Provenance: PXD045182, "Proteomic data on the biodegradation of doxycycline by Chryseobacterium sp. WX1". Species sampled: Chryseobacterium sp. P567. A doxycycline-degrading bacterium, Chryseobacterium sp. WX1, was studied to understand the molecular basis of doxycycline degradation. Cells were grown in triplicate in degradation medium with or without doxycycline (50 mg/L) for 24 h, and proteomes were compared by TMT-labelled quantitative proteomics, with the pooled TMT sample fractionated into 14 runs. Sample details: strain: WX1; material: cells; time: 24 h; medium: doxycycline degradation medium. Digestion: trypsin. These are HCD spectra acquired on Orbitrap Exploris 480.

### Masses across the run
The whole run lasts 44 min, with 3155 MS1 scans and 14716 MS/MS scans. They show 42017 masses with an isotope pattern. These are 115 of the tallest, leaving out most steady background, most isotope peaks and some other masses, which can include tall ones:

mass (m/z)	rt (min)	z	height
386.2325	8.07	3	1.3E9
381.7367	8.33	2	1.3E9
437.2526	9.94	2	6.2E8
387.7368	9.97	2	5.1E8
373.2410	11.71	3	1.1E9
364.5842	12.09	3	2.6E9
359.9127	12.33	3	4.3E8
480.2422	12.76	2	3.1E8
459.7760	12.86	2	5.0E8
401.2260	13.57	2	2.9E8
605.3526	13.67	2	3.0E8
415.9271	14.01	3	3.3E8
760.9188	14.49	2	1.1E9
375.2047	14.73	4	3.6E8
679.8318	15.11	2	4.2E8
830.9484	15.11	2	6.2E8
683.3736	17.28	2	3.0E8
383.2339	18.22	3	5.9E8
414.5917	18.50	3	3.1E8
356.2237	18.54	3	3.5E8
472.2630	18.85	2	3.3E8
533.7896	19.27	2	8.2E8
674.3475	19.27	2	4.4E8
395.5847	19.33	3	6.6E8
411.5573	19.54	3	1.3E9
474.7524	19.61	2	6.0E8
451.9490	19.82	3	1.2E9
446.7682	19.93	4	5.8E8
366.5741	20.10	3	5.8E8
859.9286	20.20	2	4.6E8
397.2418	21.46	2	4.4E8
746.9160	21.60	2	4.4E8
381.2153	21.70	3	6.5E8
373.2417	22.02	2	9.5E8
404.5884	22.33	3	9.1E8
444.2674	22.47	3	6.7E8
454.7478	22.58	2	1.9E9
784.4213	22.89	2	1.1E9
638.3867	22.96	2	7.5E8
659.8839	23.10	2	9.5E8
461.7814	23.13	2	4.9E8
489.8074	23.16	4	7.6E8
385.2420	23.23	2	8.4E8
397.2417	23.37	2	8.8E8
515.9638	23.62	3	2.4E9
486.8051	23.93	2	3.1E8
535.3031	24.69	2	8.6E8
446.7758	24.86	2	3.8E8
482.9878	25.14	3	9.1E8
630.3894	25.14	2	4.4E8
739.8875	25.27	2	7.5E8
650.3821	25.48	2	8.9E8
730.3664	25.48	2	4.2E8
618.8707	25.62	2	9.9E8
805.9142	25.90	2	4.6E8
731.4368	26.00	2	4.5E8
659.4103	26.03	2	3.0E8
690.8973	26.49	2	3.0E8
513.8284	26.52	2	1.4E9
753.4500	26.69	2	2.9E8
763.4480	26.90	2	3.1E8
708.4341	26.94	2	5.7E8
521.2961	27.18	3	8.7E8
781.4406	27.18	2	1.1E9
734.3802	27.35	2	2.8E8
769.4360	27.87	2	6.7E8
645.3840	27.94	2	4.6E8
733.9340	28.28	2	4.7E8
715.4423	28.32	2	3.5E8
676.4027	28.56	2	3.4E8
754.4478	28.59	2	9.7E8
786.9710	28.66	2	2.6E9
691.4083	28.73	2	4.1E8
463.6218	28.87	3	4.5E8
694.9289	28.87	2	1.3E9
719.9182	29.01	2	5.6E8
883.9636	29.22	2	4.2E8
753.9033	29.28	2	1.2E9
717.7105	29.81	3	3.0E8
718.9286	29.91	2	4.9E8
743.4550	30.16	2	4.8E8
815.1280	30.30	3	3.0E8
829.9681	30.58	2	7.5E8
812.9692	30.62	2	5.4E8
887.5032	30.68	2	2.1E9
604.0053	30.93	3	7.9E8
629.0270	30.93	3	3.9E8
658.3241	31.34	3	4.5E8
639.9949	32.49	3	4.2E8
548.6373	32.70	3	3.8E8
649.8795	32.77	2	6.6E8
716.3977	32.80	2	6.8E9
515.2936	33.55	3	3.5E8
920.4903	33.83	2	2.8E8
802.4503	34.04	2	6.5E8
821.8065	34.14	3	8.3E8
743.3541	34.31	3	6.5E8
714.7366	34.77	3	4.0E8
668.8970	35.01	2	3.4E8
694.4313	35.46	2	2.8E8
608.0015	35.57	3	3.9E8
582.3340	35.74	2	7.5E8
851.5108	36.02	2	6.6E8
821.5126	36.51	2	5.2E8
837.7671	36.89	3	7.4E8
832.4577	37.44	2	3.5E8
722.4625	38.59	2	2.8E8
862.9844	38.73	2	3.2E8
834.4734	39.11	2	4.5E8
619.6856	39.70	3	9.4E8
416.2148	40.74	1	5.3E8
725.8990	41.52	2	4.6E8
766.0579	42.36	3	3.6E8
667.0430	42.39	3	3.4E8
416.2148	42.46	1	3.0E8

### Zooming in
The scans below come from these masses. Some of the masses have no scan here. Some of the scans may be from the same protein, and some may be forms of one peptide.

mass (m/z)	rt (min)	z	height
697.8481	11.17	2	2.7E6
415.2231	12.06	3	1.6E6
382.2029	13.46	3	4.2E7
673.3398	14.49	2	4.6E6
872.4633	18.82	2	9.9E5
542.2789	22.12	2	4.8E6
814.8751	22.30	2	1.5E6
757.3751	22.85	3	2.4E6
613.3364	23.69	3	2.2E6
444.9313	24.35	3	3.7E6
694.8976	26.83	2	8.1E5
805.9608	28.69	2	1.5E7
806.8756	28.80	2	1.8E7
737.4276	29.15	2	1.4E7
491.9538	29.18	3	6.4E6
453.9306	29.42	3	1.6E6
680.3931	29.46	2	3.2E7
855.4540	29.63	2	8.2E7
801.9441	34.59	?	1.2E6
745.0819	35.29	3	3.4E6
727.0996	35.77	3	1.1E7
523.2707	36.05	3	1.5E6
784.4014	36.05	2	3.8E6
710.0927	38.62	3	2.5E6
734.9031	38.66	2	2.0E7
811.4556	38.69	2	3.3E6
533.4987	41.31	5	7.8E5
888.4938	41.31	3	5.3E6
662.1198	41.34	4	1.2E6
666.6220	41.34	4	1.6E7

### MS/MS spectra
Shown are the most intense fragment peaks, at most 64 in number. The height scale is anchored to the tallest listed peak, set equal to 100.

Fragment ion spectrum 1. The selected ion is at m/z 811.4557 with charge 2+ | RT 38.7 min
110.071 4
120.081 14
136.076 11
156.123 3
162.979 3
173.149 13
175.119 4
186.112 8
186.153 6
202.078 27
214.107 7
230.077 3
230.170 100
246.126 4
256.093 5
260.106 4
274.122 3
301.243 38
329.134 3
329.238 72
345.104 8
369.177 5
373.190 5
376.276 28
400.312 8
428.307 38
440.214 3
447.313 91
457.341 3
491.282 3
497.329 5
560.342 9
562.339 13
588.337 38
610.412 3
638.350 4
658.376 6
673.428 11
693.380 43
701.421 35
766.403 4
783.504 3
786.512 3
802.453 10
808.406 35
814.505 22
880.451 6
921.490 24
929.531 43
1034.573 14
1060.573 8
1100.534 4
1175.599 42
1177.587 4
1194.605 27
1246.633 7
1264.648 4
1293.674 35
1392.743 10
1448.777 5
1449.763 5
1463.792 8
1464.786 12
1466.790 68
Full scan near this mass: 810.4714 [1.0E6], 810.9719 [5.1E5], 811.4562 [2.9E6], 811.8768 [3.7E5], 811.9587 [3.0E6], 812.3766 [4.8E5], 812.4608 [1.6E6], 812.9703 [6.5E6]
Interpretation: (tmt)-VVC(cam)LIDMDAK(tmt)
Confidence: 0.99
Lower-ranked matches: nothing close
Source protein: Dihydrolipoyllysine-residue succinyltransferase component of 2-oxoglutarate dehydrogenase complex (odhB, A0A411DL09, Chryseobacterium indologenes)
Peak identities:
230.17 → whole tag
246.13 → internal-C(cam)L-CO
260.11 → internal-VC(cam)
274.12 → internal-C(cam)L
301.24 → a1
329.24 → b1
373.19 → internal-VC(cam)L
376.28 → y1
400.31 → a2
428.31 → b2
447.31 → y2
560.34 → a3
562.34 → y3
588.34 → b3
673.43 → a4
693.38 → y4
701.42 → b4
786.51 → a5
802.45 → precursor-H2O^2
808.41 → y5
814.51 → b5
921.49 → y6
929.53 → b6
1034.57 → y7
1060.57 → b7
1175.60 → b8
1177.59 → y8-NH3
1194.61 → y8
1246.63 → b9
1293.67 → y9

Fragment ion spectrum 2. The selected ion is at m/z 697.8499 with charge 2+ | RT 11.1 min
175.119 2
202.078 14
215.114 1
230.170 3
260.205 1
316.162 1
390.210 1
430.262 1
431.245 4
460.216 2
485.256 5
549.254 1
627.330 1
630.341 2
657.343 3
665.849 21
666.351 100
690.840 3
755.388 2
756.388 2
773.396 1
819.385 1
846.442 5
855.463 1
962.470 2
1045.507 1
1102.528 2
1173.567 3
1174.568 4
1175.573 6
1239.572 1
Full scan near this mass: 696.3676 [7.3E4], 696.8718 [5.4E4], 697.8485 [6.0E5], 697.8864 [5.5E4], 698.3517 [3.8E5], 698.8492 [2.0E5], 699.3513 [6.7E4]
Interpretation: (tmt)-GM(ox)DAAQVSGTGR
Confidence: 0.90
Lower-ranked matches: nothing close
Source protein: Dihydrolipoyllysine-residue succinyltransferase component of 2-oxoglutarate dehydrogenase complex (odhB, A0A411DL09, Chryseobacterium indologenes)
Peak identities:
175.12 → y1
215.11 → y2-NH3
230.17 → whole tag
316.16 → y3-NH3
390.21 → y4
460.22 → y5-NH3
485.26 → b3-CH4SO
549.25 → b3
627.33 → b5-CH4SO
665.85 → precursor-CH4SO^2
755.39 → b6-CH4SO
819.39 → b6
846.44 → y9

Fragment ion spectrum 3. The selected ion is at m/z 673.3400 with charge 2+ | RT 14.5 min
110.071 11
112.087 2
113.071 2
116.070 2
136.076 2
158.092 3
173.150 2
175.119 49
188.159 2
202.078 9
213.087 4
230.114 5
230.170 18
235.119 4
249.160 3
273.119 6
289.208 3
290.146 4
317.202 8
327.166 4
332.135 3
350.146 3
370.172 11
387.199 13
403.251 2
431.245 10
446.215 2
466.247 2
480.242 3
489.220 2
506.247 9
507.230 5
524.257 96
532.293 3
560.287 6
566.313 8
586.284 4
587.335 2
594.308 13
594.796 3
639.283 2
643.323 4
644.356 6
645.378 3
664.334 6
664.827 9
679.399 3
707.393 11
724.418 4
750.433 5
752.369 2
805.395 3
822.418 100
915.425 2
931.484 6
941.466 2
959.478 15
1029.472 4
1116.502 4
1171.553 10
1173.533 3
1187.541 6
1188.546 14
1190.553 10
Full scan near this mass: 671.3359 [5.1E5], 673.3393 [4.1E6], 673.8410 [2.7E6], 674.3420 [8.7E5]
Interpretation: (tmt)-SNYLDHPDR
Confidence: 0.99
Lower-ranked matches: nothing close
Source protein: DUF3078 domain-containing protein (EU348_18315, A0A411DRN0, Chryseobacterium indologenes)
Peak identities:
110.07 → immonium H
112.09 → immonium R-NH3
136.08 → immonium Y
158.09 → y1-NH3
175.12 → y1
213.09 → internal-PD
230.17 → whole tag
235.12 → internal-HP
273.12 → y2-NH3
289.21 → a1
290.15 → y2
317.20 → b1
350.15 → internal-DHP
370.17 → y3-NH3
387.20 → y3
403.25 → a2
431.25 → b2
480.24 → b6^2
506.25 → y4-H2O
507.23 → y4-NH3
524.26 → y4
566.31 → a3
586.28 → b8^2
594.31 → b3
639.28 → y5
664.33 → precursor-H2O^2
664.83 → precursor-NH3^2
679.40 → a4
707.39 → b4
752.37 → y6
805.40 → b5-NH3
822.42 → b5
915.43 → y7
931.48 → a6
941.47 → b6-H2O
959.48 → b6
1029.47 → y8
1171.55 → b8

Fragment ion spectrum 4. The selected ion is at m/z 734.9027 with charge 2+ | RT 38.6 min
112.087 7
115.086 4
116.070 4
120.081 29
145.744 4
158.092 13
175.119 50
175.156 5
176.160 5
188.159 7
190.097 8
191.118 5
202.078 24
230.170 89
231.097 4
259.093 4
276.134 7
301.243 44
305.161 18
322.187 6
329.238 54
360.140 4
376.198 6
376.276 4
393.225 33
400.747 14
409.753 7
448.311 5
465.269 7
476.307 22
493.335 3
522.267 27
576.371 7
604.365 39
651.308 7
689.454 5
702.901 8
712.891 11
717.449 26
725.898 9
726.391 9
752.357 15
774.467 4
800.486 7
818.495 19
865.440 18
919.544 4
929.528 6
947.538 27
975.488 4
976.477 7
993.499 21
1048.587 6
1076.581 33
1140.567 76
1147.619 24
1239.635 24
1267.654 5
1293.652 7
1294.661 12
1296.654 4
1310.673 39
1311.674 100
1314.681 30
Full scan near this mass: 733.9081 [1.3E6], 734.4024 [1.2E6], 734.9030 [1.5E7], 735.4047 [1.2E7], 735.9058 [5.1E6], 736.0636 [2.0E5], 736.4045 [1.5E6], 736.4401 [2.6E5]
Interpretation: (tmt)-VFQLTEEAFR
Confidence: 0.99
Lower-ranked matches: nothing close
Source protein: N-acetyltransferase (EU348_04425, A0A411DJG1, Chryseobacterium indologenes)
Peak identities:
112.09 → immonium R-NH3
120.08 → immonium F
158.09 → y1-NH3
175.12 → y1
230.17 → whole tag
231.10 → internal-TE
259.09 → internal-EE
276.13 → internal-FQ
301.24 → a1
305.16 → y2-NH3
322.19 → y2
329.24 → b1
360.14 → internal-TEE
376.20 → y3-NH3
393.23 → y3
448.31 → a2
476.31 → b2
522.27 → y4
576.37 → a3
604.37 → b3
651.31 → y5
689.45 → a4
717.45 → b4
725.90 → precursor-H2O^2
726.39 → precursor-NH3^2
752.36 → y6
800.49 → b5-H2O
818.50 → b5
865.44 → y7
919.54 → a6
929.53 → b6-H2O
947.54 → b6
975.49 → y8-H2O
976.48 → y8-NH3
993.50 → y8
1048.59 → a7
1076.58 → b7
1140.57 → y9
1147.62 → b8

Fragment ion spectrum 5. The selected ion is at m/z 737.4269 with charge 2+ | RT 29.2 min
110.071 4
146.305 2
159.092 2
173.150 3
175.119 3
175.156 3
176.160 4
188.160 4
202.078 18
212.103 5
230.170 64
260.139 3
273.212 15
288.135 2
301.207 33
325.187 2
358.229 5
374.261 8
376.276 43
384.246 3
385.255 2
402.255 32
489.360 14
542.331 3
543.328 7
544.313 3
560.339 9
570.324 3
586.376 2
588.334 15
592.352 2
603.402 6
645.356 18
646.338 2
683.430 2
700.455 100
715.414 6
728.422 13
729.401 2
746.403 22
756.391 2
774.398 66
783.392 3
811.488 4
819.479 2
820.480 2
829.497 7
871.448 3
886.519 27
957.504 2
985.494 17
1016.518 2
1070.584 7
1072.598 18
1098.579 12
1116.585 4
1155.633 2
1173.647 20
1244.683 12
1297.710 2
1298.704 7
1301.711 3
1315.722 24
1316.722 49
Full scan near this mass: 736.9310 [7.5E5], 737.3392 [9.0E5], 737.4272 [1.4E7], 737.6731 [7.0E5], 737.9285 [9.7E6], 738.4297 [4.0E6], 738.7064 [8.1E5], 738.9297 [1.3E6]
Interpretation: (tmt)-ATWGEPNIK(tmt)
Confidence: 0.99
Lower-ranked matches: nothing close
Source protein: Aldehyde dehydrogenase (EG352_04445, A0AAD0YUE6, Chryseobacterium indologenes)
Peak identities:
159.09 → immonium W
212.10 → internal-PN
230.17 → whole tag
260.14 → internal-TW-CO
273.21 → a1
288.14 → internal-TW
301.21 → b1
325.19 → internal-PNI
374.26 → a2
376.28 → y1
384.25 → b2-H2O
402.26 → b2
489.36 → y2
560.34 → a3
570.32 → b3-H2O
586.38 → y3-NH3
588.33 → b3
603.40 → y3
645.36 → b4
683.43 → y4-NH3
700.46 → y4
728.42 → precursor-H2O^2
746.40 → a5
756.39 → b5-H2O
774.40 → b5
811.49 → y5-H2O
829.50 → y5
871.45 → b6
886.52 → y6
957.50 → a7
985.49 → b7
1070.58 → a8
1072.60 → y7
1098.58 → b8
1155.63 → y8-H2O
1173.65 → y8

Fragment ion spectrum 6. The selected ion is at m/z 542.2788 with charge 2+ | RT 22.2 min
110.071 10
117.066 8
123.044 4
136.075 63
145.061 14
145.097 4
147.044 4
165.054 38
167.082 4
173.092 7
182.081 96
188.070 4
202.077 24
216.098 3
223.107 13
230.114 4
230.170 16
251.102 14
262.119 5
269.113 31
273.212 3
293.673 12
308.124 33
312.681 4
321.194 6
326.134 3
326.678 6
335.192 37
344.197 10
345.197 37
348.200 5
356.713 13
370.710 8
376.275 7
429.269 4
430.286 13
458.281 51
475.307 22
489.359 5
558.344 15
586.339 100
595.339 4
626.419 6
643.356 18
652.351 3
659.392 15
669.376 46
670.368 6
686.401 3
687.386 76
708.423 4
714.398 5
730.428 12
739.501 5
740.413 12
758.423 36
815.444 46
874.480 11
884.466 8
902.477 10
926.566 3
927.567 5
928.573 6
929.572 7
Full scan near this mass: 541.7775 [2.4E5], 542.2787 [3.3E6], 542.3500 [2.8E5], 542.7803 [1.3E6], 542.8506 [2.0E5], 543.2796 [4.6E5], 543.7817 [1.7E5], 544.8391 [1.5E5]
Interpretation: (tmt)-DLQTAGSY
Confidence: 0.99
Lower-ranked matches: nothing close
Source protein: DUF3078 domain-containing protein (EU348_18315, A0A411DRN0, Chryseobacterium indologenes)
Peak identities:
117.07 → internal-GS-CO
136.08 → immonium Y
145.06 → internal-GS
145.10 → internal-TA-CO
173.09 → internal-TA
182.08 → y1
216.10 → internal-AGS
230.11 → internal-QT
230.17 → whole tag
251.10 → y2-H2O
269.11 → y2
308.12 → y3-H2O
326.13 → y3
345.20 → b1
430.29 → a2
458.28 → b2
558.34 → a3
586.34 → b3
659.39 → a4
669.38 → b4-H2O
687.39 → b4
730.43 → a5
740.41 → b5-H2O
758.42 → b5
815.44 → b6
874.48 → a7
884.47 → b7-H2O
902.48 → b7

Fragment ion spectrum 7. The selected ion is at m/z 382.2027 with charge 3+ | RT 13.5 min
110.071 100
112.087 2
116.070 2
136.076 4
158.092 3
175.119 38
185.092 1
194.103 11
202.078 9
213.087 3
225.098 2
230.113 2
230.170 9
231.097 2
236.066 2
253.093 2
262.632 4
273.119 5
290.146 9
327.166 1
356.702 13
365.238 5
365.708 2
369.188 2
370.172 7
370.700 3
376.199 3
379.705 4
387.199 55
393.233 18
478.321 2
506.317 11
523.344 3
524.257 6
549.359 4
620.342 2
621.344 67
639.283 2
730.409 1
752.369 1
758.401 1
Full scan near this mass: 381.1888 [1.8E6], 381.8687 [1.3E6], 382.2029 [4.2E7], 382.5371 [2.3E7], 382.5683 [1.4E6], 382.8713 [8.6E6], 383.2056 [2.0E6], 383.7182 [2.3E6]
Against scan 3, the neutral mass is about 201.08 Da lighter. The peaks in common include that scan's y1, y2, y3, y4, y5 and y6. Shifted by that mass, divided by the ion's charge: that scan's b3 to 393.23 (b1 here), b4 to 506.32 (b2 here), b5 to 621.34 (b3 here), b6 to 758.40 (b4 here), b6^2 to 379.71 (b4^2 here).
Interpretation: (tmt)-YLDHPDR
Confidence: 0.99
Lower-ranked matches: nothing close
Source protein: DUF3078 domain-containing protein (EU348_18315, A0A411DRN0, Chryseobacterium indologenes)
Peak identities:
110.07 → immonium H
112.09 → immonium R-NH3
136.08 → immonium Y
158.09 → y1-NH3
175.12 → y1
185.09 → internal-PD-CO
194.10 → y3^2
213.09 → internal-PD
225.10 → internal-DH-CO
230.17 → whole tag
253.09 → internal-DH
262.63 → y4^2
273.12 → y2-NH3
290.15 → y2
365.24 → a1
369.19 → y3-H2O
370.17 → y3-NH3
370.70 → b4-H2O^2
376.20 → precursor-H2O^3
379.71 → b4^2
387.20 → y3
393.23 → b1
478.32 → a2
506.32 → b2
524.26 → y4
621.34 → b3
639.28 → y5
730.41 → a4
752.37 → y6
758.40 → b4

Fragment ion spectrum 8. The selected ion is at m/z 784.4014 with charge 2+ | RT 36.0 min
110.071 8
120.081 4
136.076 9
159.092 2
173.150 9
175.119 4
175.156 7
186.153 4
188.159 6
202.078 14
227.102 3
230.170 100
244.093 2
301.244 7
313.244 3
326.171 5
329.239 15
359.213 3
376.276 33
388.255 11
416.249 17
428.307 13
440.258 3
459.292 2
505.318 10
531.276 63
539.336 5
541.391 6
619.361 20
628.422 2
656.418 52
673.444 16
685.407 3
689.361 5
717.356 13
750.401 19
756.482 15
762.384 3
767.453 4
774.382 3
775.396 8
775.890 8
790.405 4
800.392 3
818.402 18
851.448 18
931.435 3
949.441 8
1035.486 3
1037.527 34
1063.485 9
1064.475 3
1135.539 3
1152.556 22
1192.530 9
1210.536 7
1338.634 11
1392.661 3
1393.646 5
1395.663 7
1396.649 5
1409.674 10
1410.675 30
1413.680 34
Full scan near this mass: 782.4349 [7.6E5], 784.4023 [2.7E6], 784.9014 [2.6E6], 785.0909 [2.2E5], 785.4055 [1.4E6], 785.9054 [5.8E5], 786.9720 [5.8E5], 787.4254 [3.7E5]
Interpretation: (tmt)-WDWTMNEK(tmt)
Confidence: 0.99
Lower-ranked matches: nothing close
Source protein: TonB-dependent receptor (EG352_16380, A0AAD0YY40, Chryseobacterium indologenes)
Peak identities:
159.09 → immonium W
230.17 → whole tag
244.09 → internal-NE
376.28 → y1
388.26 → a1
416.25 → b1
505.32 → y2
531.28 → b2
619.36 → y3
689.36 → a3
717.36 → b3
750.40 → y4
775.40 → precursor-H2O^2
775.89 → precursor-NH3^2
790.41 → a4
800.39 → b4-H2O
818.40 → b4
851.45 → y5
931.44 → b5-H2O
949.44 → b5
1035.49 → a6
1037.53 → y6
1063.49 → b6
1135.54 → y7-NH3
1152.56 → y7
1192.53 → b7

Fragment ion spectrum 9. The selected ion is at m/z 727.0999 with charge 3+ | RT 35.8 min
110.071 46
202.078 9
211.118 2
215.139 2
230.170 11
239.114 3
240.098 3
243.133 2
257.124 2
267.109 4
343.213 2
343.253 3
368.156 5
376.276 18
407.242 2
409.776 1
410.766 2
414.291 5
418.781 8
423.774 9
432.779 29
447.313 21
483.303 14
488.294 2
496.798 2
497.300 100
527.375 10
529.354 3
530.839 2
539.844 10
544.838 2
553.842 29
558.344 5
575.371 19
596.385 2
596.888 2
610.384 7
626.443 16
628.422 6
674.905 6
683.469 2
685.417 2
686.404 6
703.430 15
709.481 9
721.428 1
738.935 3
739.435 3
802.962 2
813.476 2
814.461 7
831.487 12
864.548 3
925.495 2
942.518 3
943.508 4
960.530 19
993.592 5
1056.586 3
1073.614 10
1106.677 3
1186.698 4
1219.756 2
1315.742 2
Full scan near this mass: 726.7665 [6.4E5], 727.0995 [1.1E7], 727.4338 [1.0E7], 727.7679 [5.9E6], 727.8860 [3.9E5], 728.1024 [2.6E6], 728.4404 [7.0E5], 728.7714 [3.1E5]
Interpretation: (tmt)-IAIVTHEIIEQQQAK(tmt)
Confidence: 0.99
Lower-ranked matches: nothing close
Source protein: TonB-dependent receptor (EU348_06490, A0A411DKF5, Chryseobacterium indologenes)
Peak identities:
110.07 → immonium H
211.12 → internal-TH-CO
215.14 → internal-EI-CO
230.17 → whole tag
239.11 → internal-TH
243.13 → internal-EI
257.12 → internal-QQ
267.11 → internal-HE
343.25 → b1
368.16 → internal-THE
376.28 → y1
414.29 → b2
423.77 → b6-H2O^2
432.78 → b6^2
447.31 → y2
488.29 → b7-H2O^2
497.30 → b7^2
527.38 → b3
544.84 → b8-H2O^2
553.84 → b8^2
558.34 → y3-NH3
575.37 → y3
610.38 → b9^2
626.44 → b4
674.91 → b10^2
685.42 → y4-H2O
686.40 → y4-NH3
703.43 → y4
709.48 → b5-H2O
721.43 → precursor-NH3^3
738.94 → b11^2
739.44 → b11^2 isotope
802.96 → b12^2
814.46 → y5-NH3
831.49 → y5
864.55 → b6
942.52 → y6-H2O
943.51 → y6-NH3
960.53 → y6
993.59 → b7
1056.59 → y7-NH3
1073.61 → y7
1106.68 → b8
1186.70 → y8
1219.76 → b9
1315.74 → y9

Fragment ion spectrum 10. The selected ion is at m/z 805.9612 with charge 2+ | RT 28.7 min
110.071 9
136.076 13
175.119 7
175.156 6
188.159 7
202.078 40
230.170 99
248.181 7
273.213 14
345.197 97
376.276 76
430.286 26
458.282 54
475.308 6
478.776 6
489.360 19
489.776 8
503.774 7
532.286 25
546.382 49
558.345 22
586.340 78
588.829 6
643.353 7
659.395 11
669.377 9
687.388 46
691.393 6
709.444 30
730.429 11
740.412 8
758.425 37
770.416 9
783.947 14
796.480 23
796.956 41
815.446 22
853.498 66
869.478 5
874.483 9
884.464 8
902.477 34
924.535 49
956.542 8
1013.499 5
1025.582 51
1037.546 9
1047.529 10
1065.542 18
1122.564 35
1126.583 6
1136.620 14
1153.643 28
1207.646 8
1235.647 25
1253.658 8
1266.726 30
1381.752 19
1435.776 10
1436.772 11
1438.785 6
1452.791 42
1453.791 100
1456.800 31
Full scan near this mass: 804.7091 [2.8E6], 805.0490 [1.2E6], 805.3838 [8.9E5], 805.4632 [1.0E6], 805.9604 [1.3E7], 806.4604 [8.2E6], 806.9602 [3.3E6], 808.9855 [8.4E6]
Compared with scan 6, this peptide measures about 527.36 Da heavier. Recurring here: scan 6's b1, b2, b3, b4, b5, b6 and b7. Shifted by that mass: scan 6's y1 to 709.44 (y4 here), y2 to 796.48 (y5 here), y3 to 853.50 (y6 here).
Interpretation: (tmt)-DLQTAGSYGLK(tmt)
Confidence: 0.99
Lower-ranked matches: nothing close
Source protein: DUF3078 domain-containing protein (EU348_18315, A0A411DRN0, Chryseobacterium indologenes)
Peak identities:
136.08 → immonium Y
230.17 → whole tag
345.20 → b1
376.28 → y1
430.29 → a2
458.28 → b2
489.36 → y2
546.38 → y3
558.35 → a3
586.34 → b3
659.40 → a4
669.38 → b4-H2O
687.39 → b4
709.44 → y4
730.43 → a5
740.41 → b5-H2O
758.43 → b5
796.48 → y5
796.96 → precursor-H2O^2
815.45 → b6
853.50 → y6
874.48 → a7
884.46 → b7-H2O
902.48 → b7
924.54 → y7
1025.58 → y8
1037.55 → a8
1047.53 → b8-H2O
1065.54 → b8
1122.56 → b9
1136.62 → y9-NH3
1153.64 → y9
1207.65 → a10
1235.65 → b10
1266.73 → y10

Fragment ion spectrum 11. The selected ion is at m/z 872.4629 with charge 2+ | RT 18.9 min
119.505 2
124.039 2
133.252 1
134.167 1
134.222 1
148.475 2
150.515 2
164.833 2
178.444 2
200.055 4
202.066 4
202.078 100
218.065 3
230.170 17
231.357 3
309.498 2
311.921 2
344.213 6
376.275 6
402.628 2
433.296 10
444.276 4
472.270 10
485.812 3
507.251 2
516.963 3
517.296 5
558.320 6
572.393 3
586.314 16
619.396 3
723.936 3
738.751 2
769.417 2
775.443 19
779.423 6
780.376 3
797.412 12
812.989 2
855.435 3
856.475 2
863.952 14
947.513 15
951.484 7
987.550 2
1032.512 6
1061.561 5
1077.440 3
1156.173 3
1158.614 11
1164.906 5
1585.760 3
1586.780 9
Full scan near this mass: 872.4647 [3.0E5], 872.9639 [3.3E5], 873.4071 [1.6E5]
Interpretation: (tmt)-NQNPNPAC(cam)SVGK(tmt)
Confidence: 0.99
Lower-ranked matches: nothing close
Source protein: Rrf2 family transcriptional regulator (EU348_14740, A0A411DPY0, Chryseobacterium indologenes)
Peak identities:
230.17 → whole tag
344.21 → b1
376.28 → y1
433.30 → y2
444.28 → a2
472.27 → b2
558.32 → a3
586.31 → b3
619.40 → y4
769.42 → a5
779.42 → y5
780.38 → b5-NH3
797.41 → b5
863.95 → precursor-NH3^2
947.51 → y7
1061.56 → y8
1158.61 → y9

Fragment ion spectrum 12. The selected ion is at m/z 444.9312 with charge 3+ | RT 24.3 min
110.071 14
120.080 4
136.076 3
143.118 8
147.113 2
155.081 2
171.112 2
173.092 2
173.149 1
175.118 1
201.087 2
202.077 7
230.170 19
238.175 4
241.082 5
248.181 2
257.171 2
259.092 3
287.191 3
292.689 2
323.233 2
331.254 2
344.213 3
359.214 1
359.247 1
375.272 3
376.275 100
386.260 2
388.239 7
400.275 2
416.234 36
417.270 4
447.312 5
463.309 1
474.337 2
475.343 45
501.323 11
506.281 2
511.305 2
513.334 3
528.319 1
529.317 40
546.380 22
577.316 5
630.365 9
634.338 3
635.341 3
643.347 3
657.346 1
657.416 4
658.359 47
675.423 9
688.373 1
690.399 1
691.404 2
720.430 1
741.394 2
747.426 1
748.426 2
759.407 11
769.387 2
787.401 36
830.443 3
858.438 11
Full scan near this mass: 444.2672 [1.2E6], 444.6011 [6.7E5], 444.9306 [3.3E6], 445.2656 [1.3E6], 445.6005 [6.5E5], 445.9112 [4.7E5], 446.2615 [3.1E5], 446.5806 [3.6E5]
Interpretation: (tmt)-GELEEAVK(tmt)
Confidence: 0.95
Lower-ranked matches: nothing close
Source protein: Semialdehyde dehydrogenase (EU348_11340, A0A411DMZ3, Chryseobacterium indologenes)
Peak identities:
143.12 → internal-AV-CO
171.11 → internal-AV
173.09 → internal-EA-CO
201.09 → internal-EA
230.17 → whole tag
238.18 → y2^2
241.08 → internal-EE-H2O
259.09 → internal-EE
287.19 → b1
359.25 → y1-NH3
376.28 → y1
388.24 → a2
416.23 → b2
475.34 → y2
501.32 → a3
511.31 → b3-H2O
529.32 → b3
546.38 → y3
630.37 → a4
657.42 → y4-H2O
658.36 → b4
675.42 → y4
759.41 → a5
769.39 → b5-H2O
787.40 → b5
830.44 → a6
858.44 → b6

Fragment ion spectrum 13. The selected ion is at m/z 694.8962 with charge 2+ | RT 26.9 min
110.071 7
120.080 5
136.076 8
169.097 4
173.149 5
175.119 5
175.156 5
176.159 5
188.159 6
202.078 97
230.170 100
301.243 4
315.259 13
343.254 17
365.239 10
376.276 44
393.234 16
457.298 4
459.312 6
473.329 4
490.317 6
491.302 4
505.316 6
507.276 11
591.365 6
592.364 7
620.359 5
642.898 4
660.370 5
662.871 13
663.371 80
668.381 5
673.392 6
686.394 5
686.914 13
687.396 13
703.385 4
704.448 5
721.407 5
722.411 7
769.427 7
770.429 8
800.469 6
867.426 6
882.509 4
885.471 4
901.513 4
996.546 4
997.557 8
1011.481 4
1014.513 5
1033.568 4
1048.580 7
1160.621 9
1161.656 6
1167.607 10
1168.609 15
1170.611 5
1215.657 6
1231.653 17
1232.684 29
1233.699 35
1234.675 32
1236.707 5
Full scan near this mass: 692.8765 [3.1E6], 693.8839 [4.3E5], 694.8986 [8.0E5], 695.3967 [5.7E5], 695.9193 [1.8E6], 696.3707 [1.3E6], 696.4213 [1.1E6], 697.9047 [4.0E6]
Interpretation: (tmt)-YNLTYEK(tmt)
Confidence: 0.65
Lower-ranked matches: (tmt)-YNITYEK(tmt) (0.35)
Source protein: DUF3078 domain-containing protein (EU348_18315, A0A411DRN0, Chryseobacterium indologenes)
Peak identities for the leading candidate:
136.08 → immonium Y
230.17 → whole tag
365.24 → a1
376.28 → y1
393.23 → b1
505.32 → y2
507.28 → b2
592.36 → a3
620.36 → b3
668.38 → y3
721.41 → b4
769.43 → y4
882.51 → y5
996.55 → y6

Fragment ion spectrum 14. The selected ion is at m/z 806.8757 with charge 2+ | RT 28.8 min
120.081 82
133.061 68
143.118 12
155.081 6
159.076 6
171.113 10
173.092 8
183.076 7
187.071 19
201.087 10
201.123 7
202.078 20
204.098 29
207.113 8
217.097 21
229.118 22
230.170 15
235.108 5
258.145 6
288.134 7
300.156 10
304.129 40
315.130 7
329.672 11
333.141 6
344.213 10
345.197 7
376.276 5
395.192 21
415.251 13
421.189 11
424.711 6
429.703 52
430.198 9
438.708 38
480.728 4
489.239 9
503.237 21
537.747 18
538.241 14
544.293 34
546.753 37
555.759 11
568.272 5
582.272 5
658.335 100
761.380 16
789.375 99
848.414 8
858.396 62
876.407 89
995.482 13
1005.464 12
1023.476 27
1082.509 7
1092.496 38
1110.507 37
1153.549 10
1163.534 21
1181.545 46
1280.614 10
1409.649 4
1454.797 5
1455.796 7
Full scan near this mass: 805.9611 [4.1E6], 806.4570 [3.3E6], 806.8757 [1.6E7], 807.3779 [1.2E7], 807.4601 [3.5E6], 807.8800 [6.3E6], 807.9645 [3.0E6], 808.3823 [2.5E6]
Interpretation: (tmt)-NAENMSFSAVEAN
Confidence: 0.99
Lower-ranked matches: nothing close
Source protein: Dihydrolipoyllysine-residue succinyltransferase component of 2-oxoglutarate dehydrogenase complex (odhB, A0A411DL09, Chryseobacterium indologenes)
Peak identities:
120.08 → immonium F
133.06 → y1
143.12 → internal-AV-CO
159.08 → internal-SA
171.11 → internal-AV
173.09 → internal-AE-CO
183.08 → internal-AE-H2O
187.07 → y2-NH3
201.09 → internal-AE
201.12 → internal-VE-CO
204.10 → y2
207.11 → internal-SF-CO
217.10 → internal-SF-H2O
229.12 → internal-VE
230.17 → whole tag
235.11 → internal-SF
258.15 → internal-SAV
300.16 → internal-AVE
315.13 → y3-H2O
333.14 → y3
344.21 → b1
415.25 → b2
544.29 → b3
658.34 → b4
761.38 → a5
789.38 → b5
848.41 → a6
858.40 → b6-H2O
876.41 → b6
995.48 → a7
1005.46 → b7-H2O
1023.48 → b7
1082.51 → a8
1092.50 → b8-H2O
1110.51 → b8
1153.55 → a9
1163.53 → b9-H2O
1181.55 → b9
1280.61 → b10
1409.65 → b11

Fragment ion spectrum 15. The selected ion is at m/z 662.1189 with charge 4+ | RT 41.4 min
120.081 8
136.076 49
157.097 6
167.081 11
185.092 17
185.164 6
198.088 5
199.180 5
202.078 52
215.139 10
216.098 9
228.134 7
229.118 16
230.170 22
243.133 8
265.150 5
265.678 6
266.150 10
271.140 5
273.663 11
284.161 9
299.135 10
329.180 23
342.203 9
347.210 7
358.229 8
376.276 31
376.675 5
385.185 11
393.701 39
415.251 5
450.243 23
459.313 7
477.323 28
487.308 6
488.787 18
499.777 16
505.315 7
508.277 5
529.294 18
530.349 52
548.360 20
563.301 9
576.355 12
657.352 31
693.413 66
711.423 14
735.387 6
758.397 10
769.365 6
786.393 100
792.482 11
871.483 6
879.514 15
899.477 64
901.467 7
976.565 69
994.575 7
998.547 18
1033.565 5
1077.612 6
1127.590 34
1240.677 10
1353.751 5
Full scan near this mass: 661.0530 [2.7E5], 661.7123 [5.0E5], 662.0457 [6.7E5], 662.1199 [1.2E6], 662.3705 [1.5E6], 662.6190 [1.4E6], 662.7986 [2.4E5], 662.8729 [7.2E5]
Interpretation: unknown

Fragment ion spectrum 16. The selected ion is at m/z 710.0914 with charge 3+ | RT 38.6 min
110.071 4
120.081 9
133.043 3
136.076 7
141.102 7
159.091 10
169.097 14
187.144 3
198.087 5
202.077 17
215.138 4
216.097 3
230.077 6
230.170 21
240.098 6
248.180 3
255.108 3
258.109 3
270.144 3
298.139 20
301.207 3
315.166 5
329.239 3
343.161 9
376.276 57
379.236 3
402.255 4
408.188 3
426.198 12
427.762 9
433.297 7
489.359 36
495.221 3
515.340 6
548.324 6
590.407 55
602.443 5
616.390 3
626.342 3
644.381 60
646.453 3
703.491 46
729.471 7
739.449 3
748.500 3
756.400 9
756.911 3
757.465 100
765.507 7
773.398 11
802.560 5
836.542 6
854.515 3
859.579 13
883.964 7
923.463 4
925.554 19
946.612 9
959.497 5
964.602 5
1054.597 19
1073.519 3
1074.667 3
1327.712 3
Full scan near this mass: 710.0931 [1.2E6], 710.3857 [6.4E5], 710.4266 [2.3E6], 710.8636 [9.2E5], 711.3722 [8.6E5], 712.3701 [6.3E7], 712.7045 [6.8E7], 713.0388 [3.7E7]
Interpretation: (tmt)-ATLELPAEQSGVITLK(tmt)
Confidence: 0.99
Lower-ranked matches: nothing close
Source protein: Dihydrolipoyllysine-residue succinyltransferase component of 2-oxoglutarate dehydrogenase complex (odhB, A0A411DL09, Chryseobacterium indologenes)
Peak identities:
141.10 → internal-PA-CO
169.10 → internal-PA
187.14 → internal-TL-CO
198.09 → internal-QS-H2O
215.14 → internal-TL
216.10 → internal-QS
230.17 → whole tag
240.10 → internal-EQ-H2O
258.11 → internal-EQ
298.14 → internal-PAE
301.21 → b1
376.28 → y1
402.26 → b2
426.20 → internal-PAEQ
489.36 → y2
515.34 → b3
590.41 → y3
616.39 → a4
644.38 → b4
703.49 → y4
729.47 → a5
739.45 → b5-H2O
757.47 → b5
802.56 → y5
854.52 → b6
859.58 → y6
925.55 → b7
946.61 → y7
1054.60 → b8
1074.67 → y8

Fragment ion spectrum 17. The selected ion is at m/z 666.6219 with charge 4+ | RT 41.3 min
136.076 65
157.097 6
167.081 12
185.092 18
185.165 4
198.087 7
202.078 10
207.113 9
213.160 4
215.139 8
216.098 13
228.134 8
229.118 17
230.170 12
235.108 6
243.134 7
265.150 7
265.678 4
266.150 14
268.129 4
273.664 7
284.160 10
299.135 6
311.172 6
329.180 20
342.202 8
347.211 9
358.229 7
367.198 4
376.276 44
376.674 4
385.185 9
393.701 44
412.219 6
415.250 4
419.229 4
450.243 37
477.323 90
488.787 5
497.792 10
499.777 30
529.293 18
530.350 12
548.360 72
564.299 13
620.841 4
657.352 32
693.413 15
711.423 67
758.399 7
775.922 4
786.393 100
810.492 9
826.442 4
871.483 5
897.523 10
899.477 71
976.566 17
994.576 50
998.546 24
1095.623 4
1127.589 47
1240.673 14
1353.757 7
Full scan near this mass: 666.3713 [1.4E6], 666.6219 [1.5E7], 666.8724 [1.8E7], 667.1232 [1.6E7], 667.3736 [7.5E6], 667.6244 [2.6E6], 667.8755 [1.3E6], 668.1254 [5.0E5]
Interpretation: (tmt)-QGNQELVEILNTTPSVYATK(tmt)
Confidence: 0.99
Lower-ranked matches: nothing close
Source protein: TonB-dependent receptor (EG352_16380, A0AAD0YY40, Chryseobacterium indologenes)
Peak identities:
136.08 → immonium Y
157.10 → internal-PS-CO
167.08 → internal-PS-H2O
185.09 → internal-PS
185.17 → internal-LV-CO
198.09 → internal-NT-H2O
207.11 → internal-YA-CO
213.16 → internal-LV
215.14 → internal-EL-CO
216.10 → internal-NT
228.13 → internal-LN
229.12 → internal-VE
230.17 → whole tag
235.11 → internal-YA
243.13 → internal-EL
265.68 → y3-H2O^2
266.15 → internal-PSV-H2O
284.16 → internal-PSV
311.17 → internal-LNT-H2O
329.18 → internal-LNT
342.20 → internal-ELV
347.21 → y4-H2O^2
358.23 → b1
376.28 → y1
415.25 → b2
477.32 → y2
488.79 → y7-H2O^2
497.79 → y7^2
529.29 → b3
530.35 → y3-H2O
548.36 → y3
657.35 → b4
693.41 → y4-H2O
711.42 → y4
758.40 → a5
786.39 → b5
810.49 → y5
871.48 → a6
897.52 → y6
899.48 → b6
976.57 → y7-H2O
994.58 → y7
998.55 → b7
1095.62 → y8
1127.59 → b8
1240.67 → b9
1353.76 → b10

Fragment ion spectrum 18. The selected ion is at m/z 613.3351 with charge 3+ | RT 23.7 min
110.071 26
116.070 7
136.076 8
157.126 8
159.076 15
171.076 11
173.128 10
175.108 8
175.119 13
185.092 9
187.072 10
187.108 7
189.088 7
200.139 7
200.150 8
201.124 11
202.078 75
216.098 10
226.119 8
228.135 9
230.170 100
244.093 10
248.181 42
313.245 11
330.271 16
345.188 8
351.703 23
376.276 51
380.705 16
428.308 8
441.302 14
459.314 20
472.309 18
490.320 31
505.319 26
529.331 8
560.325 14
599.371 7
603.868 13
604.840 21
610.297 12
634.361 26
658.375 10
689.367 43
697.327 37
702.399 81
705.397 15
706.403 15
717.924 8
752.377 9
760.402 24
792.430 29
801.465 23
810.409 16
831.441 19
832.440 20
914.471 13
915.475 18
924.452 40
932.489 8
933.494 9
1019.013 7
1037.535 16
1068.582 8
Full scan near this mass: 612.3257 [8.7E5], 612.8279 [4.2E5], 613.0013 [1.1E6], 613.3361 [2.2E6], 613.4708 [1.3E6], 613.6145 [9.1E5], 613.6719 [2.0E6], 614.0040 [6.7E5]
Interpretation: K(tmt)TQDVINISTNYGR
Confidence: 0.45
Lower-ranked matches: K(tmt)TQDVINLSTNYGR (0.45)
Source protein: DUF3078 domain-containing protein (EU348_18315, A0A411DRN0, Chryseobacterium indologenes)
Peak identities for the leading candidate:
136.08 → immonium Y
175.12 → y1
230.17 → whole tag
330.27 → a1
351.70 → b4^2
441.30 → b2-H2O
459.31 → b2
610.30 → y5
697.33 → y6
702.40 → b4
801.47 → b5
810.41 → y7
832.44 → b13^2
924.45 → y8
1037.54 → y9

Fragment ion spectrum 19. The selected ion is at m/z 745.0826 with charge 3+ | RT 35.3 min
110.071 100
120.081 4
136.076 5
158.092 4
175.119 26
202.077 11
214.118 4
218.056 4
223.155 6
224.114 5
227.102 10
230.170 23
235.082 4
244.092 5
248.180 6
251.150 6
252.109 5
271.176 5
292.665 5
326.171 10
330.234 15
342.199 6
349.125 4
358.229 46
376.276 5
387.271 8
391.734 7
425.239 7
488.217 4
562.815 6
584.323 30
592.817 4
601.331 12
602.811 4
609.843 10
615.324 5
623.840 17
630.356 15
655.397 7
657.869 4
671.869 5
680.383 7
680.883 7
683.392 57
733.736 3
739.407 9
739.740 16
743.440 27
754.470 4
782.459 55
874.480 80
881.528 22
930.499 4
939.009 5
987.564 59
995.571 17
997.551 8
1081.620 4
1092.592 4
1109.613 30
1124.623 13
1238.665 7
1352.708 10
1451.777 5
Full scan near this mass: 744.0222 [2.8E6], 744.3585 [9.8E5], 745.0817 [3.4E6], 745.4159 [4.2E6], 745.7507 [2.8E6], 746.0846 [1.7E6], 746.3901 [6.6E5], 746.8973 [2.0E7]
Interpretation: (tmt)-QPEVVVNNHLMINEVLR
Confidence: 0.99
Lower-ranked matches: nothing close
Source protein: Aminoglycoside phosphotransferase family protein (EU348_10160, A0A411DMD0, Chryseobacterium indologenes)
Peak identities:
110.07 → immonium H
158.09 → y1-NH3
175.12 → y1
214.12 → internal-VN
223.16 → internal-HL-CO
224.11 → internal-NH-CO
227.10 → internal-PE
230.17 → whole tag
244.09 → internal-NE
251.15 → internal-HL
252.11 → internal-NH
271.18 → y2-NH3
326.17 → internal-PEV
330.23 → a1
342.20 → internal-EVL
358.23 → b1
387.27 → y3
425.24 → internal-PEVV
488.22 → internal-MINE
562.82 → y9^2
584.32 → b3
615.32 → b9-NH3^2
623.84 → b9^2
630.36 → y5
655.40 → a4
671.87 → b10-NH3^2
680.38 → b10^2
680.88 → b10^2 isotope
683.39 → b4
739.41 → precursor-NH3^3
739.74 → precursor-NH3^3 isotope
743.44 → y6
754.47 → a5
782.46 → b5
874.48 → y7
881.53 → b6
987.56 → y8
995.57 → b7
1081.62 → a8
1092.59 → b8-NH3
1109.61 → b8
1124.62 → y9
1238.67 → y10
1352.71 → y11
1451.78 → y12

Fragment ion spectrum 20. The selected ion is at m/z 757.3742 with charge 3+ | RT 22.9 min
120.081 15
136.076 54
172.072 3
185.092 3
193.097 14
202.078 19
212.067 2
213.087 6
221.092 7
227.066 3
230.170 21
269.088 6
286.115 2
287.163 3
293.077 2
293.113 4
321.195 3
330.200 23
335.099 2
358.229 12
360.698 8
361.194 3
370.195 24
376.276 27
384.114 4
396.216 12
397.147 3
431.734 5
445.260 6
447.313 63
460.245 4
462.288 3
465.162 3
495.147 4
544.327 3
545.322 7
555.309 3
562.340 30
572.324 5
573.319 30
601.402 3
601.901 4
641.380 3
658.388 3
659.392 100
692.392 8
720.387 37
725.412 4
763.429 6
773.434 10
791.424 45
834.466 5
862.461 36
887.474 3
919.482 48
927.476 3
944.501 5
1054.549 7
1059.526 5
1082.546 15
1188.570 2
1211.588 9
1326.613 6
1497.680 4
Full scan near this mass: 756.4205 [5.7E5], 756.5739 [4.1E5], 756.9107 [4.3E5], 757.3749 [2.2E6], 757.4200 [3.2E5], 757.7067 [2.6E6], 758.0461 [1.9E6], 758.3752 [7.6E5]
Interpretation: (tmt)-QSQFAAGYEDGNNPDAK(tmt)
Confidence: 0.99
Lower-ranked matches: nothing close
Source protein: DUF3078 domain-containing protein (EU348_18315, A0A411DRN0, Chryseobacterium indologenes)
Peak identities:
120.08 → immonium F
136.08 → immonium Y
172.07 → internal-GN
185.09 → internal-PD-CO
193.10 → internal-GY-CO
213.09 → internal-PD
221.09 → internal-GY
230.17 → whole tag
286.12 → internal-GNN
293.11 → internal-YE
321.20 → y4-H2O^2
330.20 → y4^2
358.23 → b1
376.28 → y1
445.26 → b2
447.31 → y2
465.16 → internal-GYED
544.33 → y3-H2O
545.32 → a3
555.31 → b3-H2O
562.34 → y3
573.32 → b3
641.38 → y4-H2O
659.39 → y4
692.39 → a4
720.39 → b4
763.43 → a5
773.43 → y5
791.42 → b5
834.47 → a6
862.46 → b6
887.47 → y6
919.48 → b7
927.48 → y7-NH3
944.50 → y7
1054.55 → a8
1059.53 → y8
1082.55 → b8
1188.57 → y9
1211.59 → b9
1326.61 → b10
1497.68 → b12

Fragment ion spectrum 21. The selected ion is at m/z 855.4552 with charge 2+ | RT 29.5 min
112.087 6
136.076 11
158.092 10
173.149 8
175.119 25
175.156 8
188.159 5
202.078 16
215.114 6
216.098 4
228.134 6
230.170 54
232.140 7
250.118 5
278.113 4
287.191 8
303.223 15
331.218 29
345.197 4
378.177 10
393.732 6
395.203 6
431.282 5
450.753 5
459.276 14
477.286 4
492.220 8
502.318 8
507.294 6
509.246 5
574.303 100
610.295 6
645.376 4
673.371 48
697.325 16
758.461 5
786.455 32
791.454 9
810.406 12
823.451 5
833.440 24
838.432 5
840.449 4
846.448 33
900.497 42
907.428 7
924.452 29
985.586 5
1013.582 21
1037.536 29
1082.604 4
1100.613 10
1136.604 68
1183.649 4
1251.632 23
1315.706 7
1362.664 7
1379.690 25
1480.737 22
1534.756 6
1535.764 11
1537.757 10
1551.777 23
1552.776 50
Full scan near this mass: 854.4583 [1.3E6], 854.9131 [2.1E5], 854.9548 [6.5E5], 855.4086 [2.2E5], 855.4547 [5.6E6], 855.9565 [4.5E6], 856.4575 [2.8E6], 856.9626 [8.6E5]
Interpretation: (tmt)-TQDVINISTNYGR
Confidence: 0.90
Lower-ranked matches: (tmt)-TQDVINLSTNYGR (0.10)
Source protein: DUF3078 domain-containing protein (EU348_18315, A0A411DRN0, Chryseobacterium indologenes)
Peak identities for the leading candidate:
112.09 → immonium R-NH3
136.08 → immonium Y
158.09 → y1-NH3
175.12 → y1
215.11 → y2-NH3
216.10 → internal-TN
228.13 → internal-IN
230.17 → whole tag
232.14 → y2
250.12 → internal-NY-CO
278.11 → internal-NY
303.22 → a1
331.22 → b1
378.18 → y3-NH3
395.20 → y3
431.28 → a2
459.28 → b2
492.22 → y4-NH3
509.25 → y4
574.30 → b3
610.30 → y5
645.38 → a4
673.37 → b4
697.33 → y6
758.46 → a5
786.46 → b5
810.41 → y7
846.45 → precursor-H2O^2
900.50 → b6
907.43 → y8-NH3
924.45 → y8
985.59 → a7
1013.58 → b7
1037.54 → y9
1082.60 → b8-H2O
1100.61 → b8
1136.60 → y10
1183.65 → b9-H2O
1251.63 → y11
1315.71 → b10
1362.66 → y12-NH3
1379.69 → y12

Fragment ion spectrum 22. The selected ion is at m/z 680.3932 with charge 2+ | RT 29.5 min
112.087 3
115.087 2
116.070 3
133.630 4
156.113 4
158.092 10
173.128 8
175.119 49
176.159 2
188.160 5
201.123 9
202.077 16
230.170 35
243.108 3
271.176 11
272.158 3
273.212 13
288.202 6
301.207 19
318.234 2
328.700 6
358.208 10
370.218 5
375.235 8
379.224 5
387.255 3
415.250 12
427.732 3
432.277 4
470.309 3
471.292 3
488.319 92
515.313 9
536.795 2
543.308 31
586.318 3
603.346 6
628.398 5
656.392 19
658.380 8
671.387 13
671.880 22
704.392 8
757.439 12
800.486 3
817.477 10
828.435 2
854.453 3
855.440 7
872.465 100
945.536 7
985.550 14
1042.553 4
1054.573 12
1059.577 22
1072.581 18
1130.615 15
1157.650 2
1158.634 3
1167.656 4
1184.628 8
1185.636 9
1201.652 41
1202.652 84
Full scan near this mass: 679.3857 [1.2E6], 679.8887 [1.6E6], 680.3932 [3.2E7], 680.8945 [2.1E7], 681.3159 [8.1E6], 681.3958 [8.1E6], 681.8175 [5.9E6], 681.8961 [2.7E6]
Interpretation: (tmt)-ANQLTDISLR
Confidence: 0.99
Lower-ranked matches: nothing close
Source protein: Aromatic amino acid lyase (EU348_12955, A0A411DNT8, Chryseobacterium indologenes)
Peak identities:
112.09 → immonium R-NH3
158.09 → y1-NH3
173.13 → internal-IS-CO
175.12 → y1
201.12 → internal-IS
230.17 → whole tag
243.11 → internal-NQ
271.18 → y2-NH3
273.21 → a1
288.20 → y2
301.21 → b1
358.21 → y3-NH3
375.24 → y3
387.26 → a2
415.25 → b2
470.31 → y4-H2O
471.29 → y4-NH3
488.32 → y4
515.31 → a3
543.31 → b3
586.32 → y5-NH3
603.35 → y5
628.40 → a4
656.39 → b4
671.39 → precursor-H2O^2
671.88 → precursor-NH3^2
704.39 → y6
757.44 → b5
817.48 → y7
854.45 → b6-H2O
855.44 → b6-NH3
872.47 → b6
945.54 → y8
985.55 → b7
1042.55 → y9-NH3
1054.57 → b8-H2O
1059.58 → y9
1072.58 → b8
1167.66 → b9-H2O

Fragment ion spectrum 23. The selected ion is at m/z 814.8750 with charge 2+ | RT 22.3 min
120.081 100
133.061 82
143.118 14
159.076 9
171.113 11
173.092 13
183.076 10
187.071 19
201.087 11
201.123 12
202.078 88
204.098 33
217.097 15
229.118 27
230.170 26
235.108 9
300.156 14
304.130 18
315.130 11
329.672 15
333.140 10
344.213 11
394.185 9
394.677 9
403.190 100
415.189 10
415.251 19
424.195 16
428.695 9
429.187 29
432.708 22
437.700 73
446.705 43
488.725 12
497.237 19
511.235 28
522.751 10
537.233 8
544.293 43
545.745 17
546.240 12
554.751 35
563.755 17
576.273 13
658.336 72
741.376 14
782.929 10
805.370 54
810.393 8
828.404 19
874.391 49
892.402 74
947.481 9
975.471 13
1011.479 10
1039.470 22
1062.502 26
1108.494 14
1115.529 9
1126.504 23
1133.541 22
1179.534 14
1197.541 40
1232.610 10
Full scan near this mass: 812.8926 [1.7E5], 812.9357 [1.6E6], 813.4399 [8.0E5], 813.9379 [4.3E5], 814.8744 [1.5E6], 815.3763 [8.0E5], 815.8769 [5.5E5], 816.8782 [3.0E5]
Relative to scan 14, the neutral mass is about 16.00 Da heavier. Shared peaks include that scan's b1, b2, b3, b4, y1, y2 and y3. Shifted by that mass: scan 14's b5 to 805.37, b6 to 892.40, b7 to 1039.47, b8 to 1126.50, b9 to 1197.54.
Interpretation: (tmt)-NAENM(ox)SFSAVEAN
Confidence: 0.99
Lower-ranked matches: nothing close
Source protein: Dihydrolipoyllysine-residue succinyltransferase component of 2-oxoglutarate dehydrogenase complex (odhB, A0A411DL09, Chryseobacterium indologenes)
Peak identities:
120.08 → immonium F
133.06 → y1
143.12 → internal-AV-CO
159.08 → internal-SA
171.11 → internal-AV
173.09 → internal-AE-CO
183.08 → internal-AE-H2O
187.07 → y2-NH3
201.09 → internal-AE
201.12 → internal-VE-CO
204.10 → y2
217.10 → internal-SF-H2O
229.12 → internal-VE
230.17 → whole tag
235.11 → internal-SF
300.16 → internal-AVE
315.13 → y3-H2O
333.14 → y3
344.21 → b1
415.25 → b2
544.29 → b3
658.34 → b4
741.38 → b5-CH4SO
805.37 → b5
828.40 → b6-CH4SO
874.39 → b6-H2O
892.40 → b6
975.47 → b7-CH4SO
1011.48 → a7
1039.47 → b7
1062.50 → b8-CH4SO
1108.49 → b8-H2O
1126.50 → b8
1133.54 → b9-CH4SO
1179.53 → b9-H2O
1197.54 → b9
1232.61 → b10-CH4SO

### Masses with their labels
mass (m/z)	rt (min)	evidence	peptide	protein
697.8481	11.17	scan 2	(tmt)-GM(ox)DAAQVSGTGR	odhB
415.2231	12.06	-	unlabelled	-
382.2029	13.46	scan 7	(tmt)-YLDHPDR	DUF3078 domain-containing protein (A0A411DRN0)
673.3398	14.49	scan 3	(tmt)-SNYLDHPDR	DUF3078 domain-containing protein (A0A411DRN0)
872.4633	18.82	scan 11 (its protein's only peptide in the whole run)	(tmt)-NQNPNPAC(cam)SVGK(tmt)	Rrf2 family transcriptional regulator (A0A411DPY0) (rests on one peptide)
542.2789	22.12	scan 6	(tmt)-DLQTAGSY	DUF3078 domain-containing protein (A0A411DRN0)
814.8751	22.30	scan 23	(tmt)-NAENM(ox)SFSAVEAN	odhB
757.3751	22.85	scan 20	(tmt)-QSQFAAGYEDGNNPDAK(tmt)	DUF3078 domain-containing protein (A0A411DRN0)
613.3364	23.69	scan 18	K(tmt)TQDVINISTNYGR (I or L uncertain)	DUF3078 domain-containing protein (A0A411DRN0)
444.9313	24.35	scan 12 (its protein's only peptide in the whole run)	(tmt)-GELEEAVK(tmt)	Semialdehyde dehydrogenase (A0A411DMZ3) (rests on one peptide)
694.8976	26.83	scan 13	(tmt)-YNLTYEK(tmt) (I or L uncertain)	DUF3078 domain-containing protein (A0A411DRN0)
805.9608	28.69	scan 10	(tmt)-DLQTAGSYGLK(tmt)	DUF3078 domain-containing protein (A0A411DRN0)
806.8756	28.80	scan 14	(tmt)-NAENMSFSAVEAN	odhB
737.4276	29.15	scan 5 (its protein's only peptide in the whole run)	(tmt)-ATWGEPNIK(tmt)	Aldehyde dehydrogenase (A0AAD0YUE6) (rests on one peptide)
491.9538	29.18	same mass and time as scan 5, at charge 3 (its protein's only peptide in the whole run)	(tmt)-ATWGEPNIK(tmt)	Aldehyde dehydrogenase (A0AAD0YUE6) (rests on one peptide)
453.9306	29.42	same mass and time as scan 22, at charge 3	(tmt)-ANQLTDISLR	Aromatic amino acid lyase (A0A411DNT8)
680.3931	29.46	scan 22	(tmt)-ANQLTDISLR	Aromatic amino acid lyase (A0A411DNT8)
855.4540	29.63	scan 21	(tmt)-TQDVINISTNYGR	DUF3078 domain-containing protein (A0A411DRN0)
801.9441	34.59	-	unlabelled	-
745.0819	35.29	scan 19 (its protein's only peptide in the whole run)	(tmt)-QPEVVVNNHLMINEVLR	Aminoglycoside phosphotransferase family protein (A0A411DMD0) (rests on one peptide)
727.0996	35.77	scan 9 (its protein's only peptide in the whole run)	(tmt)-IAIVTHEIIEQQQAK(tmt)	TonB-dependent receptor (A0A411DKF5) (rests on one peptide)
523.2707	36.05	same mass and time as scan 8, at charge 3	(tmt)-WDWTMNEK(tmt)	TonB-dependent receptor (A0AAD0YY40)
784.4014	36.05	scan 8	(tmt)-WDWTMNEK(tmt)	TonB-dependent receptor (A0AAD0YY40)
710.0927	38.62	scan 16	(tmt)-ATLELPAEQSGVITLK(tmt)	odhB
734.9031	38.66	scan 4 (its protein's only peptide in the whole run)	(tmt)-VFQLTEEAFR	N-acetyltransferase (A0A411DJG1) (rests on one peptide)
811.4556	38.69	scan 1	(tmt)-VVC(cam)LIDMDAK(tmt)	odhB
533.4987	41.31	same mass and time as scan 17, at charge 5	(tmt)-QGNQELVEILNTTPSVYATK(tmt)	TonB-dependent receptor (A0AAD0YY40)
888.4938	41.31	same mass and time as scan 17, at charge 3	(tmt)-QGNQELVEILNTTPSVYATK(tmt)	TonB-dependent receptor (A0AAD0YY40)
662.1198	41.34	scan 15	unlabelled	-
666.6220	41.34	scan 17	(tmt)-QGNQELVEILNTTPSVYATK(tmt)	TonB-dependent receptor (A0AAD0YY40)

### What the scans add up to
- Scans 1, 2, 14, 16 and 23: 4 peptides of Dihydrolipoyllysine-residue succinyltransferase component of 2-oxoglutarate dehydrogenase complex (odhB, A0A411DL09, Chryseobacterium indologenes). These scans cover residues 45-60, 72-81, 139-150 and 290-302 of its 417 residues.
- Scans 3, 6, 7, 10, 13, 18, 20 and 21: 8 peptides of DUF3078 domain-containing protein (EU348_18315, A0A411DRN0, Chryseobacterium indologenes). These scans cover residues 69-75, 100-113, 128-144, 187-197 and 233-241 of its 308 residues.
- Scans 8 and 17: 2 peptides of TonB-dependent receptor (EG352_16380, A0AAD0YY40, Chryseobacterium indologenes). These scans cover residues 71-90 and 312-319 of its 891 residues.